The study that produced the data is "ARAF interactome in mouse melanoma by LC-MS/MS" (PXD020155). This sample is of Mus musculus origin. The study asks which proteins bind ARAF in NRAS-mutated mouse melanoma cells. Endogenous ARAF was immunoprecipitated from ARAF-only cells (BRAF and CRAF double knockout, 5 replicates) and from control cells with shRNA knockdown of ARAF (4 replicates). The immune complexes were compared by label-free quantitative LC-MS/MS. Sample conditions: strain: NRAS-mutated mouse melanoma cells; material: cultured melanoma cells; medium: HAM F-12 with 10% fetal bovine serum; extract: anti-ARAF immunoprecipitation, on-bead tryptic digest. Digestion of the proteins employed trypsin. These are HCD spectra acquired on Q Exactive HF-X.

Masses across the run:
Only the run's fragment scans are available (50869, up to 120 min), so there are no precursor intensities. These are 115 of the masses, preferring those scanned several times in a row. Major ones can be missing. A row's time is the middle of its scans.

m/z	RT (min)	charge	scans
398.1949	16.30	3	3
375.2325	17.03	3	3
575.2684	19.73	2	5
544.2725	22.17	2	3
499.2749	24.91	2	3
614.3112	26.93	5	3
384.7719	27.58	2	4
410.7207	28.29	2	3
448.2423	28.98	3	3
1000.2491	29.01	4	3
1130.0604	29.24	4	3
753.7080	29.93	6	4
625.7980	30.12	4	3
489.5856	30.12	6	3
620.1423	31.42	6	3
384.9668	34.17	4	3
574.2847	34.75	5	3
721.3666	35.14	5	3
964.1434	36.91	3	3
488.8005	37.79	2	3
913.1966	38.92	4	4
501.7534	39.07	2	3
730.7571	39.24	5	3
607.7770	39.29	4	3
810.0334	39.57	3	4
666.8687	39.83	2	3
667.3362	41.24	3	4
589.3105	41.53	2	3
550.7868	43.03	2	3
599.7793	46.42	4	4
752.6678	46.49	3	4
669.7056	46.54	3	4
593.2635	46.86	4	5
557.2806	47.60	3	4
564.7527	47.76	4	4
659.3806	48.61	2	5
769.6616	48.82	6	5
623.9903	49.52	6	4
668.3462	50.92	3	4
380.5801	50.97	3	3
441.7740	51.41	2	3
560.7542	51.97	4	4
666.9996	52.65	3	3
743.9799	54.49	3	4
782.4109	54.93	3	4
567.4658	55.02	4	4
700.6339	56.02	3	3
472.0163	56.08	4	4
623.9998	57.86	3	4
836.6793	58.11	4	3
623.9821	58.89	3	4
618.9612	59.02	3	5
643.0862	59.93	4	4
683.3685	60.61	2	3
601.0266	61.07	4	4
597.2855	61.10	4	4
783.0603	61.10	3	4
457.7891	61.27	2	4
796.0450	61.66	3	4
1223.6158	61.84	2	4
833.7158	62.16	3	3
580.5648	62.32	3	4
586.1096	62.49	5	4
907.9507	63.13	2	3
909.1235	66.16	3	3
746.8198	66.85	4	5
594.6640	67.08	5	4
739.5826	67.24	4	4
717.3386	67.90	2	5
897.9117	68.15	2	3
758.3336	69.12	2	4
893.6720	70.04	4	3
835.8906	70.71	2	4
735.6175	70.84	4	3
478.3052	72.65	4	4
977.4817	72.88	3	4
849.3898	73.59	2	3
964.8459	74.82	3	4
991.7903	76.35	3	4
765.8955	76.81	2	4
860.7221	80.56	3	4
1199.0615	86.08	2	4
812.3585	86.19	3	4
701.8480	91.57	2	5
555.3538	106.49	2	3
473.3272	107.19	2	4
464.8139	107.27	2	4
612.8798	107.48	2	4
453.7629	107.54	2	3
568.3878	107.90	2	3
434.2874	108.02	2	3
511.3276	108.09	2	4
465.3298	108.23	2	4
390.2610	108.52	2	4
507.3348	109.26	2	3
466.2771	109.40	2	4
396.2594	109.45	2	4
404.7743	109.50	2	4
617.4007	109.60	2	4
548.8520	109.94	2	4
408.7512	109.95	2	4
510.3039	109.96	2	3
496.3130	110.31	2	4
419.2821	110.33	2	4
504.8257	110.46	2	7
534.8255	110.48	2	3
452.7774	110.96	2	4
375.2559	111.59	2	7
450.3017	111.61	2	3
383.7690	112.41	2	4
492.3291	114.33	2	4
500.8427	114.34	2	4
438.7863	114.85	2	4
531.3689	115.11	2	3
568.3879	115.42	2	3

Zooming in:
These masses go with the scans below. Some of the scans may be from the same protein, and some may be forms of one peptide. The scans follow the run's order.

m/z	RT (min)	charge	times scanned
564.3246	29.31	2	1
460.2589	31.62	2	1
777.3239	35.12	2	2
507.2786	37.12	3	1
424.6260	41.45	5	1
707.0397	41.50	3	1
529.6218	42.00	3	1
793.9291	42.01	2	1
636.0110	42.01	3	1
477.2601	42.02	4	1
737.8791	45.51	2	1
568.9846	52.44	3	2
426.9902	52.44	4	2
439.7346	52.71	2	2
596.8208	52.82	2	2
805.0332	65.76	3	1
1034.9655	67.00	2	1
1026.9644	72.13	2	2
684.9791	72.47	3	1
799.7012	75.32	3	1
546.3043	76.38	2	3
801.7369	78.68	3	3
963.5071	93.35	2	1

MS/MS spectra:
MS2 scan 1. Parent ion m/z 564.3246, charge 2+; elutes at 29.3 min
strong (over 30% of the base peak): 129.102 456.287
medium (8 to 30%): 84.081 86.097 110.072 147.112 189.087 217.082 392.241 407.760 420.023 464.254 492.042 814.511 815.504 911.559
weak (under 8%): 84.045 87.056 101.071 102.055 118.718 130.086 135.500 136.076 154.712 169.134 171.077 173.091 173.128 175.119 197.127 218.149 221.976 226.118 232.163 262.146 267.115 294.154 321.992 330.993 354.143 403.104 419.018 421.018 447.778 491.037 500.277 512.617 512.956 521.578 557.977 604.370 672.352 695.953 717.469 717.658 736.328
Ion assignments: 147.11 -> y(1) +K | 604.37 -> y(5) | 717.47 -> y(6) +L | 814.51 -> y(7) +P | 407.76 -> y(7)++ | 911.56 -> y(8) +P | 456.29 -> y(8)++ | 217.08 -> b(2) +SE | 129.10 -> y(1)-H2O | 130.09 -> y(1)-NH3 | 447.78 -> y(8)-NH3++ | 189.09 -> a(2) | 84.05 -> immonium E-H2O | 84.08 -> immonium K-NH3 | 86.10 -> immonium L/I | 102.06 -> immonium E
Call: SEPPLLRTSK (firm)

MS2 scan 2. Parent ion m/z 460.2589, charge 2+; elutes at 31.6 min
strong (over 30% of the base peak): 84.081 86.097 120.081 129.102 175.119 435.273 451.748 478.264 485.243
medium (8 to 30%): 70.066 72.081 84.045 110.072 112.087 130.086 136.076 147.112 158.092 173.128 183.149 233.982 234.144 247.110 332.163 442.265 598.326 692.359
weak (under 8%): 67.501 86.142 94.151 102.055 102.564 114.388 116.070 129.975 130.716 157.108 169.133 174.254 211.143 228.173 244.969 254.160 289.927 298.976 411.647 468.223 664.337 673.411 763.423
Ion assignments: 175.12 -> y(1) +R | 435.27 -> y(3) +LF | 664.34 -> y(5) +ND | 763.42 -> y(6) +V | 485.24 -> b(4) | 598.33 -> b(5) +L | 157.11 -> y(1)-H2O | 158.09 -> y(1)-NH3 | 468.22 -> b(4)-NH3 | 451.75 -> precursor-NH3++ | 72.08 -> immonium V | 86.10 -> immonium L/I | 112.09 -> immonium R-NH3 | 120.08 -> immonium F
Call: RVNDLFR (good)

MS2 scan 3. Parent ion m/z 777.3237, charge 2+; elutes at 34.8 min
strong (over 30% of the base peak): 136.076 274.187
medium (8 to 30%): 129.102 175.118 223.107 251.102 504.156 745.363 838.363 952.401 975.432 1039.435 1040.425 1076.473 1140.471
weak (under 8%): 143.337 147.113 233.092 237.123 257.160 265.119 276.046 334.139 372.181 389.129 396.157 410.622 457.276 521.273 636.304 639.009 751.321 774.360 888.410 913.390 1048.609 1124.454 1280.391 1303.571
Ion assignments: 147.11 -> y(1) +K | 521.27 -> y(4) +NM[+15.9949]L | 636.30 -> y(5) +D | 751.32 -> y(6) +D | 838.36 -> y(7) +S | 952.40 -> y(8) +N | 1039.44 -> y(9) +S | 1140.47 -> y(10) +T | 251.10 -> b(2) +YS | 129.10 -> y(1)-H2O | 457.28 -> y(4)-CH4SO | 774.36 -> y(7)-CH4SO | 888.41 -> y(8)-CH4SO | 975.43 -> y(9)-CH4SO | 233.09 -> b(2)-H2O | 396.16 -> b(3)-H2O | 223.11 -> a(2) | 237.12 -> YT-CO internal | 265.12 -> YT internal | 136.08 -> immonium Y
Call: YSYTSNSDDNM[+15.9949]LK (firm)

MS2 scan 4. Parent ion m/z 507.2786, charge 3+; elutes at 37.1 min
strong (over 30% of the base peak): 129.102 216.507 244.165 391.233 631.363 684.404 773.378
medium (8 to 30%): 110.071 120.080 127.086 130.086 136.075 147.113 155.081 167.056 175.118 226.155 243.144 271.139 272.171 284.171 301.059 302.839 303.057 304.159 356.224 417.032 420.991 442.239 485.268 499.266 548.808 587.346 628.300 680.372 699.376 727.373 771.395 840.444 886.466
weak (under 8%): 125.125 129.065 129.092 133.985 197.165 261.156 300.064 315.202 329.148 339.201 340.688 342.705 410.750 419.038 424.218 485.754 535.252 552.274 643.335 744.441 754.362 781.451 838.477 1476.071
Ion assignments: 147.11 -> y(1) +K | 261.16 -> y(2) +N | 424.22 -> y(3) +Y | 552.27 -> y(4) +Q | 680.37 -> y(5) +K | 340.69 -> y(5)++ | 442.24 -> b(4) | 628.30 -> b(6) +EG | 727.37 -> b(7) +V | 840.44 -> b(8) +I | 548.81 -> b(10)++ +KQ | 129.10 -> y(1)-H2O | 130.09 -> y(1)-NH3 | 243.14 -> y(2)-H2O | 535.25 -> y(4)-NH3 | 699.38 -> a(7) | 136.08 -> immonium Y
Call: GRDIEGVIKQYNK (firm)
Apparently also in the isolation window: KLNESQAPK/2 at m/z 507.78, with 244.17 -> y(2) | 315.20 -> y(3) | 485.27 -> b(4) | 771.40 -> b(7) | 773.38 -> y(7) | 886.47 -> y(8)

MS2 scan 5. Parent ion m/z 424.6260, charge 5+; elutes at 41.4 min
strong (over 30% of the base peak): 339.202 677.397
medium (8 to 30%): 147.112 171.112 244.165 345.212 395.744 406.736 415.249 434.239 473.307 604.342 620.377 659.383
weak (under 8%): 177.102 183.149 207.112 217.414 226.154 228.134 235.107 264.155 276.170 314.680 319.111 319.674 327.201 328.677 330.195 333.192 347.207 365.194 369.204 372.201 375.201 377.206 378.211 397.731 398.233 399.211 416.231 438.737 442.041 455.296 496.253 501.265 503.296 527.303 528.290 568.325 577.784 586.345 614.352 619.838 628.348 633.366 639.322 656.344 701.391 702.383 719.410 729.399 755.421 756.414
Ion assignments: 147.11 -> y(1) +K | 527.30 -> y(4) +HSR | 264.16 -> y(4)++ | 628.35 -> y(5) +T | 314.68 -> y(5)++ | 729.40 -> y(6) +T | 438.74 -> y(7)++ +F | 496.25 -> y(8)++ +D | 577.78 -> y(9)++ +Y | 528.29 -> b(5) | 656.34 -> b(6) +Q | 328.68 -> b(6)++ | 755.42 -> b(7) +V | 378.21 -> b(7)++ | 639.32 -> b(6)-NH3 | 319.67 -> b(6)-H2O++ | 369.20 -> b(7)-H2O++
Call: QGRSVQVPIYDFTTHSRK (good)

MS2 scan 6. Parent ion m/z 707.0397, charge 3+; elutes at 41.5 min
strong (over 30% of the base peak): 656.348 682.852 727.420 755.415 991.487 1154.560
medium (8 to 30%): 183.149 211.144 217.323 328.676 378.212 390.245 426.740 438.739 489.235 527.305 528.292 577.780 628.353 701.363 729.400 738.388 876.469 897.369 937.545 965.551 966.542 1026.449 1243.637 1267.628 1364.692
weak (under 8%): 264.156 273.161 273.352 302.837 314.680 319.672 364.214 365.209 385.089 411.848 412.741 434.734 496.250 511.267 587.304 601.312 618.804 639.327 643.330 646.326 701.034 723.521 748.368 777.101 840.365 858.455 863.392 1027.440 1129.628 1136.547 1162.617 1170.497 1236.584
Same neutral mass as scan 5, in a different charge state and at about the same time. Shared peaks include that scan's y(4), y(4)++, y(5), y(5)++, y(6), y(7)++, y(8)++ and y(9)++.
Ion assignments: 390.25 -> y(3) +SRK | 527.31 -> y(4) +H | 264.16 -> y(4)++ | 628.35 -> y(5) +T | 314.68 -> y(5)++ | 729.40 -> y(6) +T | 365.21 -> y(6)++ | 876.47 -> y(7) +F | 438.74 -> y(7)++ | 991.49 -> y(8) +D | 496.25 -> y(8)++ | 1154.56 -> y(9) +Y | 577.78 -> y(9)++ | 1364.69 -> y(11) +PI | 682.85 -> y(11)++ | 528.29 -> b(5) | 656.35 -> b(6) +Q | 328.68 -> b(6)++ | 755.42 -> b(7) +V | 378.21 -> b(7)++ | 426.74 -> b(8)++ +P | 965.55 -> b(9) +I | 1243.64 -> b(11) +YD | 858.46 -> y(7)-H2O | 1136.55 -> y(9)-H2O | 511.27 -> b(5)-NH3 | 639.33 -> b(6)-NH3 | 319.67 -> b(6)-H2O++ | 738.39 -> b(7)-NH3 | 727.42 -> a(7) | 701.03 -> precursor-H2O+++ | 701.36 -> precursor-NH3+++ | 183.15 -> PI-CO internal | 211.14 -> PI internal | 489.24 -> PIYD internal
Call: QGRSVQVPIYDFTTHSRK (firm)

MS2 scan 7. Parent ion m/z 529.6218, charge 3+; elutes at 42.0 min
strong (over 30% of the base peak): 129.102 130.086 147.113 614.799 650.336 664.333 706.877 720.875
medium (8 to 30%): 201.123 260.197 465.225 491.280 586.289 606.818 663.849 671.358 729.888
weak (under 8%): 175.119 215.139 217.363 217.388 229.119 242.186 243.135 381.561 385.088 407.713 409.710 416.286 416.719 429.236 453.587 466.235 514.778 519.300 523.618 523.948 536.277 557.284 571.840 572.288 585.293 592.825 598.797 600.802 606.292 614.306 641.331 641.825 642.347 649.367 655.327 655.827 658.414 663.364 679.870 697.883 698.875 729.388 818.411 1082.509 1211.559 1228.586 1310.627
Ion assignments: 147.11 -> y(1) +K | 260.20 -> y(2) +I | 416.29 -> y(4) +GV | 658.41 -> y(6) +IE | 571.84 -> y(10)++ | 679.87 -> y(12)++ +SE | 453.59 -> y(12)+++ | 491.28 -> y(13)+++ +I | 229.12 -> b(2) +DI | 407.71 -> b(7)++ | 465.23 -> b(8)++ +D | 586.29 -> b(10)++ +IE | 1228.59 -> b(11) +G | 614.80 -> b(11)++ | 664.33 -> b(12)++ +V | 720.88 -> b(13)++ +I | 129.10 -> y(1)-H2O | 130.09 -> y(1)-NH3 | 242.19 -> y(2)-H2O | 671.36 -> y(12)-NH3++ | 1211.56 -> b(11)-NH3 | 606.29 -> b(11)-NH3++ | 1310.63 -> b(12)-NH3 | 655.33 -> b(12)-H2O++ | 201.12 -> a(2) | 523.62 -> precursor-H2O+++ | 523.95 -> precursor-NH3+++ | 215.14 -> IE-CO internal | 243.14 -> IE internal
Call: DISERGRDIEGVIK (firm)

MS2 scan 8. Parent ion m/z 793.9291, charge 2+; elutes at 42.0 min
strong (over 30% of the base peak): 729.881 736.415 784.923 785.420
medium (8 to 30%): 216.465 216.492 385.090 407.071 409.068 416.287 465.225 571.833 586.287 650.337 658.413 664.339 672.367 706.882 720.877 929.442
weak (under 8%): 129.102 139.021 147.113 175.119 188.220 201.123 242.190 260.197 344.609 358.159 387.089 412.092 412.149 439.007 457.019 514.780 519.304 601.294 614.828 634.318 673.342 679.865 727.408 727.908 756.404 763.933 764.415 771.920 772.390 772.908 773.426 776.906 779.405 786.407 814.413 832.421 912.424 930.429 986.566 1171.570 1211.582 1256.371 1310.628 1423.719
The same neutral mass as scan 7, at another charge and at about the same time. The peaks in common include that scan's b(10)++, b(12)++, b(13)++, y(1), y(2), y(4), y(6) and y(10)++.
Ion assignments: 147.11 -> y(1) +K | 260.20 -> y(2) +I | 416.29 -> y(4) +GV | 658.41 -> y(6) +IE | 986.57 -> y(9) +GRD | 571.83 -> y(10)++ +R | 736.42 -> y(13)++ +ISE | 601.29 -> b(5) | 814.41 -> b(7) +GR | 929.44 -> b(8) +D | 465.23 -> b(8)++ | 1171.57 -> b(10) +IE | 586.29 -> b(10)++ | 664.34 -> b(12)++ +GV | 720.88 -> b(13)++ +I | 129.10 -> y(1)-H2O | 727.41 -> y(13)-H2O++ | 727.91 -> y(13)-NH3++ | 912.42 -> b(8)-NH3 | 1310.63 -> b(12)-NH3 | 1423.72 -> b(13)-NH3 | 201.12 -> a(2) | 784.92 -> precursor-H2O++ | 785.42 -> precursor-NH3++ | 358.16 -> DIE internal
Call: DISERGRDIEGVIK (firm)

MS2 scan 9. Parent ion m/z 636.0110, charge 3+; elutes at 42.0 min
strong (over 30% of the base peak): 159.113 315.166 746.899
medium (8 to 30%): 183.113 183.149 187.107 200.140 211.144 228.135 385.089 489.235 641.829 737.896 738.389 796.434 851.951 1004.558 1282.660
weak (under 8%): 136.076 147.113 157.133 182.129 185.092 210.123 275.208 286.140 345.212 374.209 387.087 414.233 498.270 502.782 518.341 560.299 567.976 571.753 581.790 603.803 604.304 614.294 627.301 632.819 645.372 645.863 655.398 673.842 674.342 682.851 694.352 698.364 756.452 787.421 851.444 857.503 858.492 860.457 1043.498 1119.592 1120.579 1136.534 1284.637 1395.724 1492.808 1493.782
Ion assignments: 147.11 -> y(1) +K | 275.21 -> y(2) +K | 518.34 -> y(4) +SR | 655.40 -> y(5) +H | 756.45 -> y(6) +T | 857.50 -> y(7) +T | 1004.56 -> y(8) +F | 502.78 -> y(8)++ | 1119.59 -> y(9) +D | 560.30 -> y(9)++ | 1282.66 -> y(10) +Y | 641.83 -> y(10)++ | 1395.72 -> y(11) +I | 698.36 -> y(11)++ | 1492.81 -> y(12) +P | 746.90 -> y(12)++ | 796.43 -> y(13)++ +V | 860.46 -> y(14)++ +Q | 187.11 -> b(2) +SV | 315.17 -> b(3) +Q | 414.23 -> b(4) +V | 787.42 -> b(7) +PIY | 632.82 -> y(10)-H2O++ | 737.90 -> y(12)-H2O++ | 738.39 -> y(12)-NH3++ | 851.44 -> y(14)-H2O++ | 851.95 -> y(14)-NH3++ | 159.11 -> a(2) | 183.15 -> PI-CO internal | 200.14 -> VQ-CO internal | 211.14 -> PI internal | 228.14 -> VQ internal | 374.21 -> PIY internal | 489.24 -> PIYD internal | 136.08 -> immonium Y
Call: SVQVPIYDFTTHSRKK (firm)

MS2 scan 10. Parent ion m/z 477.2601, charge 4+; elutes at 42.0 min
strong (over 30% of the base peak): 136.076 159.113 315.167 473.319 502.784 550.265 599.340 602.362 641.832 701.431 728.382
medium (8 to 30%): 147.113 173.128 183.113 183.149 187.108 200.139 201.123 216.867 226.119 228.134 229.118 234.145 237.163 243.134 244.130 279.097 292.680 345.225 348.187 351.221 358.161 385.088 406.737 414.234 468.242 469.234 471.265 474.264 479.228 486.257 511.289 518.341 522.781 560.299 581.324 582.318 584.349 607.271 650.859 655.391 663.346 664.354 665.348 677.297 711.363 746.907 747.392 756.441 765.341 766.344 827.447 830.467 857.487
Same neutral mass as scan 9, in a different charge state and at about the same time. Recurring here: scan 9's y(4), y(5), y(6), y(7), y(8)++, y(9)++, y(10)++ and y(12)++.
Ion assignments: 147.11 -> y(1) +K | 518.34 -> y(4) +SRK | 655.39 -> y(5) +H | 756.44 -> y(6) +T | 857.49 -> y(7) +T | 502.78 -> y(8)++ +F | 560.30 -> y(9)++ +D | 641.83 -> y(10)++ +Y | 746.91 -> y(12)++ +PI | 187.11 -> b(2) +SV | 315.17 -> b(3) +Q | 414.23 -> b(4) +V | 511.29 -> b(5) +P | 159.11 -> a(2) | 136.08 -> immonium Y
Call: SVQVPIYDFTTHSRKK (firm)
Apparently also in the isolation window: KDLEIEVEGLRK/3 at m/z 476.94, with 244.13 -> b(2) | 473.32 -> y(4) | 486.26 -> b(4) | 599.34 -> b(5) | 602.36 -> y(5) | 701.43 -> y(6) | 728.38 -> b(6) | 827.45 -> b(7) | 830.47 -> y(7)

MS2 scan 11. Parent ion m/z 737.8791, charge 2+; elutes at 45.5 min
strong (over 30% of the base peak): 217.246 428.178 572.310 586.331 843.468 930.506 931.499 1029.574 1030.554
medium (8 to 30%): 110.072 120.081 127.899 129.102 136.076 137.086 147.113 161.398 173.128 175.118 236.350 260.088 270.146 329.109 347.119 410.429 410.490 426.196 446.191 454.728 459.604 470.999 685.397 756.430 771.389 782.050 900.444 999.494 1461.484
Ion assignments: 175.12 -> y(1) +R | 586.33 -> y(6) | 685.40 -> y(7) +V | 756.43 -> y(8) +A | 843.47 -> y(9) +S | 930.51 -> y(10) +S | 1029.57 -> y(11) +V | 260.09 -> b(3) +SGD | 347.12 -> b(4) +S | 446.19 -> b(5) +V | 329.11 -> b(4)-H2O | 428.18 -> b(5)-H2O
Call: SGDSVVSSAVPAAATR (firm)

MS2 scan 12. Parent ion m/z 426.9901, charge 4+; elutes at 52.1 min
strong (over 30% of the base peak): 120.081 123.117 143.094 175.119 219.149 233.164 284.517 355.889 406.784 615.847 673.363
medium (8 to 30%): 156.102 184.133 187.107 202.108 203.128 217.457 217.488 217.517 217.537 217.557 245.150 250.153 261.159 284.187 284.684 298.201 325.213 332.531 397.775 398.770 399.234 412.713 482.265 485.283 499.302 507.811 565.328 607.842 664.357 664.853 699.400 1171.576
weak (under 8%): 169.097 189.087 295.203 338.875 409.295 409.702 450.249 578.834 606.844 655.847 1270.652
Ion assignments: 175.12 -> y(1) +R | 406.78 -> y(6)++ | 507.81 -> y(8)++ +SD | 338.88 -> y(8)+++ | 565.33 -> y(9)++ +D | 615.85 -> y(10)++ +T | 673.36 -> y(11)++ +D | 482.27 -> y(12)+++ +V | 261.16 -> b(2) +IF | 499.30 -> y(8)-NH3++ | 606.84 -> y(10)-H2O++ | 664.36 -> y(11)-H2O++ | 664.85 -> y(11)-NH3++ | 233.16 -> a(2) | 120.08 -> immonium F
Call: IFVDTDSDIRLVRR (firm)

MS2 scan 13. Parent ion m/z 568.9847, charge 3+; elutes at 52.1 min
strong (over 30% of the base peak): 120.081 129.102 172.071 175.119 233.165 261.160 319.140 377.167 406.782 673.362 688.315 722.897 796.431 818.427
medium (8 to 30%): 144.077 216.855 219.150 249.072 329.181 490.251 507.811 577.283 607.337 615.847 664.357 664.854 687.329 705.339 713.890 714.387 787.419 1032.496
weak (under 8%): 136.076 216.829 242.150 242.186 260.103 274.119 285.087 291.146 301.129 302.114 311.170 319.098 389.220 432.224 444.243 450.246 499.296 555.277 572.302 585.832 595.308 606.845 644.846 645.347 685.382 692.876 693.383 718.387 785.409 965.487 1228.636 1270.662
The same neutral mass as scan 12, at another charge and at about the same time. Shared peaks include scan 12's b(2), y(1), y(6)++, y(8)++, y(10)++ and y(11)++.
Ion assignments: 175.12 -> y(1) +R | 406.78 -> y(6)++ | 507.81 -> y(8)++ +SD | 615.85 -> y(10)++ +TD | 673.36 -> y(11)++ +D | 722.90 -> y(12)++ +V | 796.43 -> y(13)++ +F | 261.16 -> b(2) +IF | 499.30 -> y(8)-NH3++ | 606.85 -> y(10)-H2O++ | 607.34 -> y(10)-NH3++ | 664.36 -> y(11)-H2O++ | 664.85 -> y(11)-NH3++ | 713.89 -> y(12)-H2O++ | 714.39 -> y(12)-NH3++ | 787.42 -> y(13)-H2O++ | 233.17 -> a(2) | 120.08 -> immonium F
Call: IFVDTDSDIRLVRR (firm)

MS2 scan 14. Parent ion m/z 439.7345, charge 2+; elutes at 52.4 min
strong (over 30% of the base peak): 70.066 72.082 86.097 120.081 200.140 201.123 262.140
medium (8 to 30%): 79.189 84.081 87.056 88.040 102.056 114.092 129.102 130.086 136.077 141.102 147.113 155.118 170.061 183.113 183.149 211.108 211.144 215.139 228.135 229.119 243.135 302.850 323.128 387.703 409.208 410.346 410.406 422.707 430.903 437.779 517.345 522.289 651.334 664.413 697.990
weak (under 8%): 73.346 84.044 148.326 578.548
Ion assignments: 147.11 -> y(1) +K | 262.14 -> y(2) +D | 409.21 -> y(3) +F | 522.29 -> y(4) +L | 651.33 -> y(5) +E | 228.14 -> b(2) +NI | 129.10 -> y(1)-H2O | 130.09 -> y(1)-NH3 | 211.11 -> b(2)-NH3 | 87.06 -> a(1) | 200.14 -> a(2) | 215.14 -> IE-CO internal | 243.14 -> IE internal | 84.04 -> immonium E-H2O | 84.08 -> immonium K-NH3 | 86.10 -> immonium L/I | 88.04 -> immonium D | 102.06 -> immonium E | 120.08 -> immonium F
Call: NIELFDK (firm)

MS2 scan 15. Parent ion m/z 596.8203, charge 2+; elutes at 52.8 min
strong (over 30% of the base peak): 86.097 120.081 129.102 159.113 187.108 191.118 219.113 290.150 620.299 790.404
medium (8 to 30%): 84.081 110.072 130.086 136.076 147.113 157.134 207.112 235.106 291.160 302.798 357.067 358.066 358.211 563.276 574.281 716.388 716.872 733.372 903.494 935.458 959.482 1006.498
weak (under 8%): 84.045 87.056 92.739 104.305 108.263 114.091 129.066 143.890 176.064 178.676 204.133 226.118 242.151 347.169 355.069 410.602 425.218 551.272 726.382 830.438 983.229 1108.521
Ion assignments: 147.11 -> y(1) +K | 204.13 -> y(2) +G | 563.28 -> y(7) | 620.30 -> y(8) +G | 790.40 -> y(10) +GL | 903.49 -> y(11) +I | 219.11 -> b(2) +AF | 290.15 -> b(3) +A | 129.10 -> y(1)-H2O | 130.09 -> y(1)-NH3 | 187.11 -> y(2)-NH3 | 191.12 -> a(2) | 242.15 -> AIG internal | 84.08 -> immonium K-NH3 | 86.10 -> immonium L/I | 120.08 -> immonium F
Call: AFAIGLGGGSASGK (firm)

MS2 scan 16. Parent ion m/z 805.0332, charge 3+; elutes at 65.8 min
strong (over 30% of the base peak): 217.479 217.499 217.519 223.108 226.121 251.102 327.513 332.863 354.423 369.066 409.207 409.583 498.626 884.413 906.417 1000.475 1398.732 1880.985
Ion assignments: 409.21 -> y(3) +FDK | 906.42 -> y(15)++ | 1000.48 -> y(17)++ +TS | 251.10 -> b(2) +YS | 223.11 -> a(2)
Call: YSYTSNSDDNM[+15.9949]LKNIELFDK (tentative)

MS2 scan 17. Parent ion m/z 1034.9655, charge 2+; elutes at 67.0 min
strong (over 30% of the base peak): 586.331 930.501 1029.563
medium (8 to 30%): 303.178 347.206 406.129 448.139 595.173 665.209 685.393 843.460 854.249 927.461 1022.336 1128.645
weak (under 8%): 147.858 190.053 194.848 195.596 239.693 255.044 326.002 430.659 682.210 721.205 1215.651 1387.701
Against scan 11, this peptide measures about 594.17 Da heavier. Shared peaks include that scan's y(6), y(7), y(9), y(10) and y(11). Shifted by that mass: scan 11's b(3) to 854.25 (b(7) here).
Ion assignments: 347.21 -> y(3) +ATR | 586.33 -> y(6) +PAA | 685.39 -> y(7) +V | 843.46 -> y(9) +SA | 930.50 -> y(10) +S | 1029.56 -> y(11) +V | 1128.65 -> y(12) +V | 1215.65 -> y(13) +S | 1387.70 -> y(15) +GD | 190.05 -> b(1) +[+42.0106]-M[+15.9949] | 448.14 -> b(3) +EE | 595.17 -> b(4) +M[+15.9949] | 682.21 -> b(5) +S | 854.25 -> b(7) +GD | 721.21 -> b(6)-H2O | 1022.34 -> b(9)-H2O | 406.13 -> EEM[+15.9949] internal
Call: [+42.0106]-M[+15.9949]EEM[+15.9949]SGDSVVSSAVPAAATR (firm)

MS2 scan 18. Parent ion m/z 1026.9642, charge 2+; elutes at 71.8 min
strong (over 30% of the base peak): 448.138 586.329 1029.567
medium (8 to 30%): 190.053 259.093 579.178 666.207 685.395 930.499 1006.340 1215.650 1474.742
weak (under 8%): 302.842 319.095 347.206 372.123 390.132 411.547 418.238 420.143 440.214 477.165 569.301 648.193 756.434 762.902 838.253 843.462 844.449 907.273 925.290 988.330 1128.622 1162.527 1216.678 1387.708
Against scan 17, this peptide measures about 16.00 Da lighter. Recurring here: scan 17's y(6), y(7), y(9), y(10), y(11), y(12), y(13) and y(15). Moved by the same mass: scan 17's b(4) to 579.18, b(5) to 666.21, b(7) to 838.25.
Ion assignments: 347.21 -> y(3) +ATR | 418.24 -> y(4) +A | 586.33 -> y(6) +PA | 685.40 -> y(7) +V | 756.43 -> y(8) +A | 843.46 -> y(9) +S | 930.50 -> y(10) +S | 1029.57 -> y(11) +V | 1128.62 -> y(12) +V | 1215.65 -> y(13) +S | 1387.71 -> y(15) +GD | 1474.74 -> y(16) +S | 190.05 -> b(1) +[+42.0106]-M[+15.9949] | 319.10 -> b(2) +E | 448.14 -> b(3) +E | 579.18 -> b(4) +M | 666.21 -> b(5) +S | 838.25 -> b(7) +GD | 925.29 -> b(8) +S | 569.30 -> y(6)-NH3 | 648.19 -> b(5)-H2O | 907.27 -> b(8)-H2O | 1006.34 -> b(9)-H2O | 420.14 -> a(3) | 259.09 -> EE internal | 372.12 -> EEM-H2O internal | 390.13 -> EEM internal | 477.17 -> EEMS internal
Call: [+42.0106]-M[+15.9949]EEMSGDSVVSSAVPAAATR (firm)

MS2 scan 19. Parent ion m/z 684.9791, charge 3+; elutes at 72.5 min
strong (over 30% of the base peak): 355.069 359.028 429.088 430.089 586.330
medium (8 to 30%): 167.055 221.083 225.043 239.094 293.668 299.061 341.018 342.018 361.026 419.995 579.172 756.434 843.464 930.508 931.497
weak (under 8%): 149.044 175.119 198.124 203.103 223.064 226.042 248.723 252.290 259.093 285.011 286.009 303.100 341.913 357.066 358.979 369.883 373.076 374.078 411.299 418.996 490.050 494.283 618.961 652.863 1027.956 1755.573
Same neutral mass as scan 18, in a different charge state. A modification may sit on another residue here, which would move the fragments between the two sites. Shared peaks include that scan's b(4), y(6), y(8), y(9) and y(10).
Ion assignments: 175.12 -> y(1) +R | 586.33 -> y(6) | 293.67 -> y(6)++ | 756.43 -> y(8) +AV | 843.46 -> y(9) +S | 930.51 -> y(10) +S | 303.10 -> b(2) +[+42.0106]-ME | 579.17 -> b(4) +EM[+15.9949]
Call: [+42.0106]-MEEM[+15.9949]SGDSVVSSAVPAAATR (good)

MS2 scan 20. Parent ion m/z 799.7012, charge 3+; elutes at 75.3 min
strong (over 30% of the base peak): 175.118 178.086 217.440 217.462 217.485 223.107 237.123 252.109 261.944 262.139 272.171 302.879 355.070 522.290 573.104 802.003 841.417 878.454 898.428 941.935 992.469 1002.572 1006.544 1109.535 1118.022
Ion assignments: 262.14 -> y(2) +DK | 522.29 -> y(4) +LF | 878.45 -> y(7) +NIE | 1006.54 -> y(8) +K | 841.42 -> y(14)++ | 898.43 -> y(15)++ +N | 941.94 -> y(16)++ +S | 992.47 -> y(17)++ +T | 223.11 -> a(2)
Call: YSYTSNSDDNMLKNIELFDK (good)

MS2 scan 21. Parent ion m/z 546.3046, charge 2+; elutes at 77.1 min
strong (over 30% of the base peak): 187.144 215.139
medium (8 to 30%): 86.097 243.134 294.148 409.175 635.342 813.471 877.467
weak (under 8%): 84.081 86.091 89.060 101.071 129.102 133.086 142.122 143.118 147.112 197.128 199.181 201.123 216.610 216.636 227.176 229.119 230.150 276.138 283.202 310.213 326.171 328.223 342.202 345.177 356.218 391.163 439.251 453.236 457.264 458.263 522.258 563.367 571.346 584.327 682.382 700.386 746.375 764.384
Ion assignments: 147.11 -> y(1) +K | 294.15 -> y(2) +M[+15.9949] | 409.18 -> y(3) +D | 522.26 -> y(4) +L | 635.34 -> y(5) +L | 764.38 -> y(6) +E | 877.47 -> y(7) +L | 215.14 -> b(2) +TL | 328.22 -> b(3) +L | 457.26 -> b(4) +E | 129.10 -> y(1)-H2O | 230.15 -> y(2)-CH4SO | 276.14 -> y(2)-H2O | 345.18 -> y(3)-CH4SO | 391.16 -> y(3)-H2O | 458.26 -> y(4)-CH4SO | 571.35 -> y(5)-CH4SO | 700.39 -> y(6)-CH4SO | 746.38 -> y(6)-H2O | 813.47 -> y(7)-CH4SO | 197.13 -> b(2)-H2O | 310.21 -> b(3)-H2O | 439.25 -> b(4)-H2O | 187.14 -> a(2) | 199.18 -> LL-CO internal | 201.12 -> LD-CO internal | 227.18 -> LL internal | 229.12 -> LD internal | 243.13 -> LE internal | 342.20 -> LLD internal | 356.22 -> LLE internal | 84.08 -> immonium K-NH3 | 86.10 -> immonium L/I
Call: TLLELLDM[+15.9949]K (firm)

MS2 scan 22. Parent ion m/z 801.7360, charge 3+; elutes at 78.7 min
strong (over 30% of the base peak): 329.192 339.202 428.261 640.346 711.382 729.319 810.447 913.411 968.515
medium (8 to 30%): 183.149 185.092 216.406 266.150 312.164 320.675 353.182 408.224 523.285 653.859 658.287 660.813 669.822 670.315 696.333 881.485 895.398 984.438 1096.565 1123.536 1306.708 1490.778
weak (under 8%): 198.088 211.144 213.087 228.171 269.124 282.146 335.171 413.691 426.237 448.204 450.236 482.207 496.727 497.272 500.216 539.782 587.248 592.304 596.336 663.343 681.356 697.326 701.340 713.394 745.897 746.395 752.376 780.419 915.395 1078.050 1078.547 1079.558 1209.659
Ion assignments: 329.19 -> y(3) +PGR | 428.26 -> y(4) +V | 640.35 -> y(6) +PD | 320.68 -> y(6)++ | 711.38 -> y(7) +A | 810.45 -> y(8) +V | 881.49 -> y(9) +A | 968.52 -> y(10) +S | 1096.57 -> y(11) +Q | 1209.66 -> y(12) +L | 1306.71 -> y(13) +P | 653.86 -> y(13)++ | 1490.78 -> y(15) +PS | 745.90 -> y(15)++ | 185.09 -> b(2) +[+42.0106]-AA | 282.15 -> b(3) +P | 450.24 -> b(5) +PA | 913.41 -> b(10) | 312.16 -> y(3)-NH3 | 1078.55 -> y(11)-H2O | 1079.56 -> y(11)-NH3 | 539.78 -> y(11)-H2O++ | 596.34 -> y(12)-H2O++ | 895.40 -> b(10)-H2O | 183.15 -> PL-CO internal | 211.14 -> PL internal | 213.09 -> PD internal | 266.15 -> APP internal | 339.20 -> PLQ internal | 353.18 -> PPAS internal | 426.24 -> SPLQ internal | 497.27 -> PLQSA internal | 500.22 -> PPASM[+15.9949] internal | 523.29 -> PSPLQ internal | 587.25 -> PPASM[+15.9949]S internal | 746.40 -> y(15)++ isotope
Call: [+42.0106]-AAPPASM[+15.9949]SAAPSPLQSAVAPDVPGR (firm)

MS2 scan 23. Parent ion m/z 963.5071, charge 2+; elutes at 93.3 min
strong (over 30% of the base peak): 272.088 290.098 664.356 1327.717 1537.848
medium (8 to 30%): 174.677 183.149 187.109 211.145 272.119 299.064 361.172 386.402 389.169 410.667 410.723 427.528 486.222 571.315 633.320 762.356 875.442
Ion assignments: 633.32 -> y(7) | 762.36 -> y(8) +E | 875.44 -> y(9) +L | 1327.72 -> y(13) | 664.36 -> y(13)++ | 1537.85 -> y(15) +PL | 290.10 -> b(3) +SSD | 389.17 -> b(4) +V | 486.22 -> b(5) +P | 272.09 -> b(3)-H2O | 361.17 -> a(4) | 183.15 -> PL-CO internal | 211.15 -> PL internal
Call: SSDVPLPLELLETGGSPSK (good)

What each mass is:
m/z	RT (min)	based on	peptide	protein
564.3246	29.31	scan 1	SEPPLLRTSK	Uckl1
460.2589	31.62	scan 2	RVNDLFR	Uckl1
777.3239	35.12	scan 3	YSYTSNSDDNM[+15.9949]LK	Kctd10
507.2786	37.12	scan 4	GRDIEGVIKQYNK	Uckl1
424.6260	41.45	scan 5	QGRSVQVPIYDFTTHSRK	Uckl1
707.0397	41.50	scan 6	QGRSVQVPIYDFTTHSRK	Uckl1
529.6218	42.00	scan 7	DISERGRDIEGVIK	Uckl1
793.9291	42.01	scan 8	DISERGRDIEGVIK	Uckl1
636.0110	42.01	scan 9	SVQVPIYDFTTHSRKK	Uckl1
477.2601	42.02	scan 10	SVQVPIYDFTTHSRKK	Uckl1
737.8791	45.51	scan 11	SGDSVVSSAVPAAATR	Kctd10
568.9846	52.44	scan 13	IFVDTDSDIRLVRR	Uckl1
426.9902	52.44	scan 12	IFVDTDSDIRLVRR	Uckl1
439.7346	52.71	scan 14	NIELFDK	Kctd10 (or a close relative)
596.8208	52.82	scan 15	AFAIGLGGGSASGK	Uckl1
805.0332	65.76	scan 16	YSYTSNSDDNM[+15.9949]LKNIELFDK (uncertain)	Kctd10, if the peptide is right
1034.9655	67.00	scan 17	[+42.0106]-M[+15.9949]EEM[+15.9949]SGDSVVSSAVPAAATR	Kctd10
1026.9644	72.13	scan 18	[+42.0106]-M[+15.9949]EEMSGDSVVSSAVPAAATR	Kctd10
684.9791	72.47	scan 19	[+42.0106]-MEEM[+15.9949]SGDSVVSSAVPAAATR	Kctd10
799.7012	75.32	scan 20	YSYTSNSDDNMLKNIELFDK	Kctd10
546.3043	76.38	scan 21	TLLELLDM[+15.9949]K	Uckl1
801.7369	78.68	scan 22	[+42.0106]-AAPPASM[+15.9949]SAAPSPLQSAVAPDVPGR	Uckl1
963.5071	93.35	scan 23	SSDVPLPLELLETGGSPSK	Nek1

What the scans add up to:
- Scans 1, 2, 4, 5, 6, 7, 8, 9, 10, 12, 13, 15, 21 and 22: 10 peptides of Uridine-cytidine kinase-like 1 (Uckl1, Q91YL3). These scans cover residues 2-26, 67-76, 98-111, 174-192, 215-237, 241-258 and 511-517 of its 548 residues.
- Scans 3, 11, 14, 17, 18, 19 and 20: 5 peptides of BTB/POZ domain-containing adapter for CUL3-mediated RhoA degradation protein 3 (Kctd10, Q922M3). These scans cover residues 1-20 and 172-191 of its 315 residues. 1 of the peptides could also come from a close relative. Scan 16 may belong here too.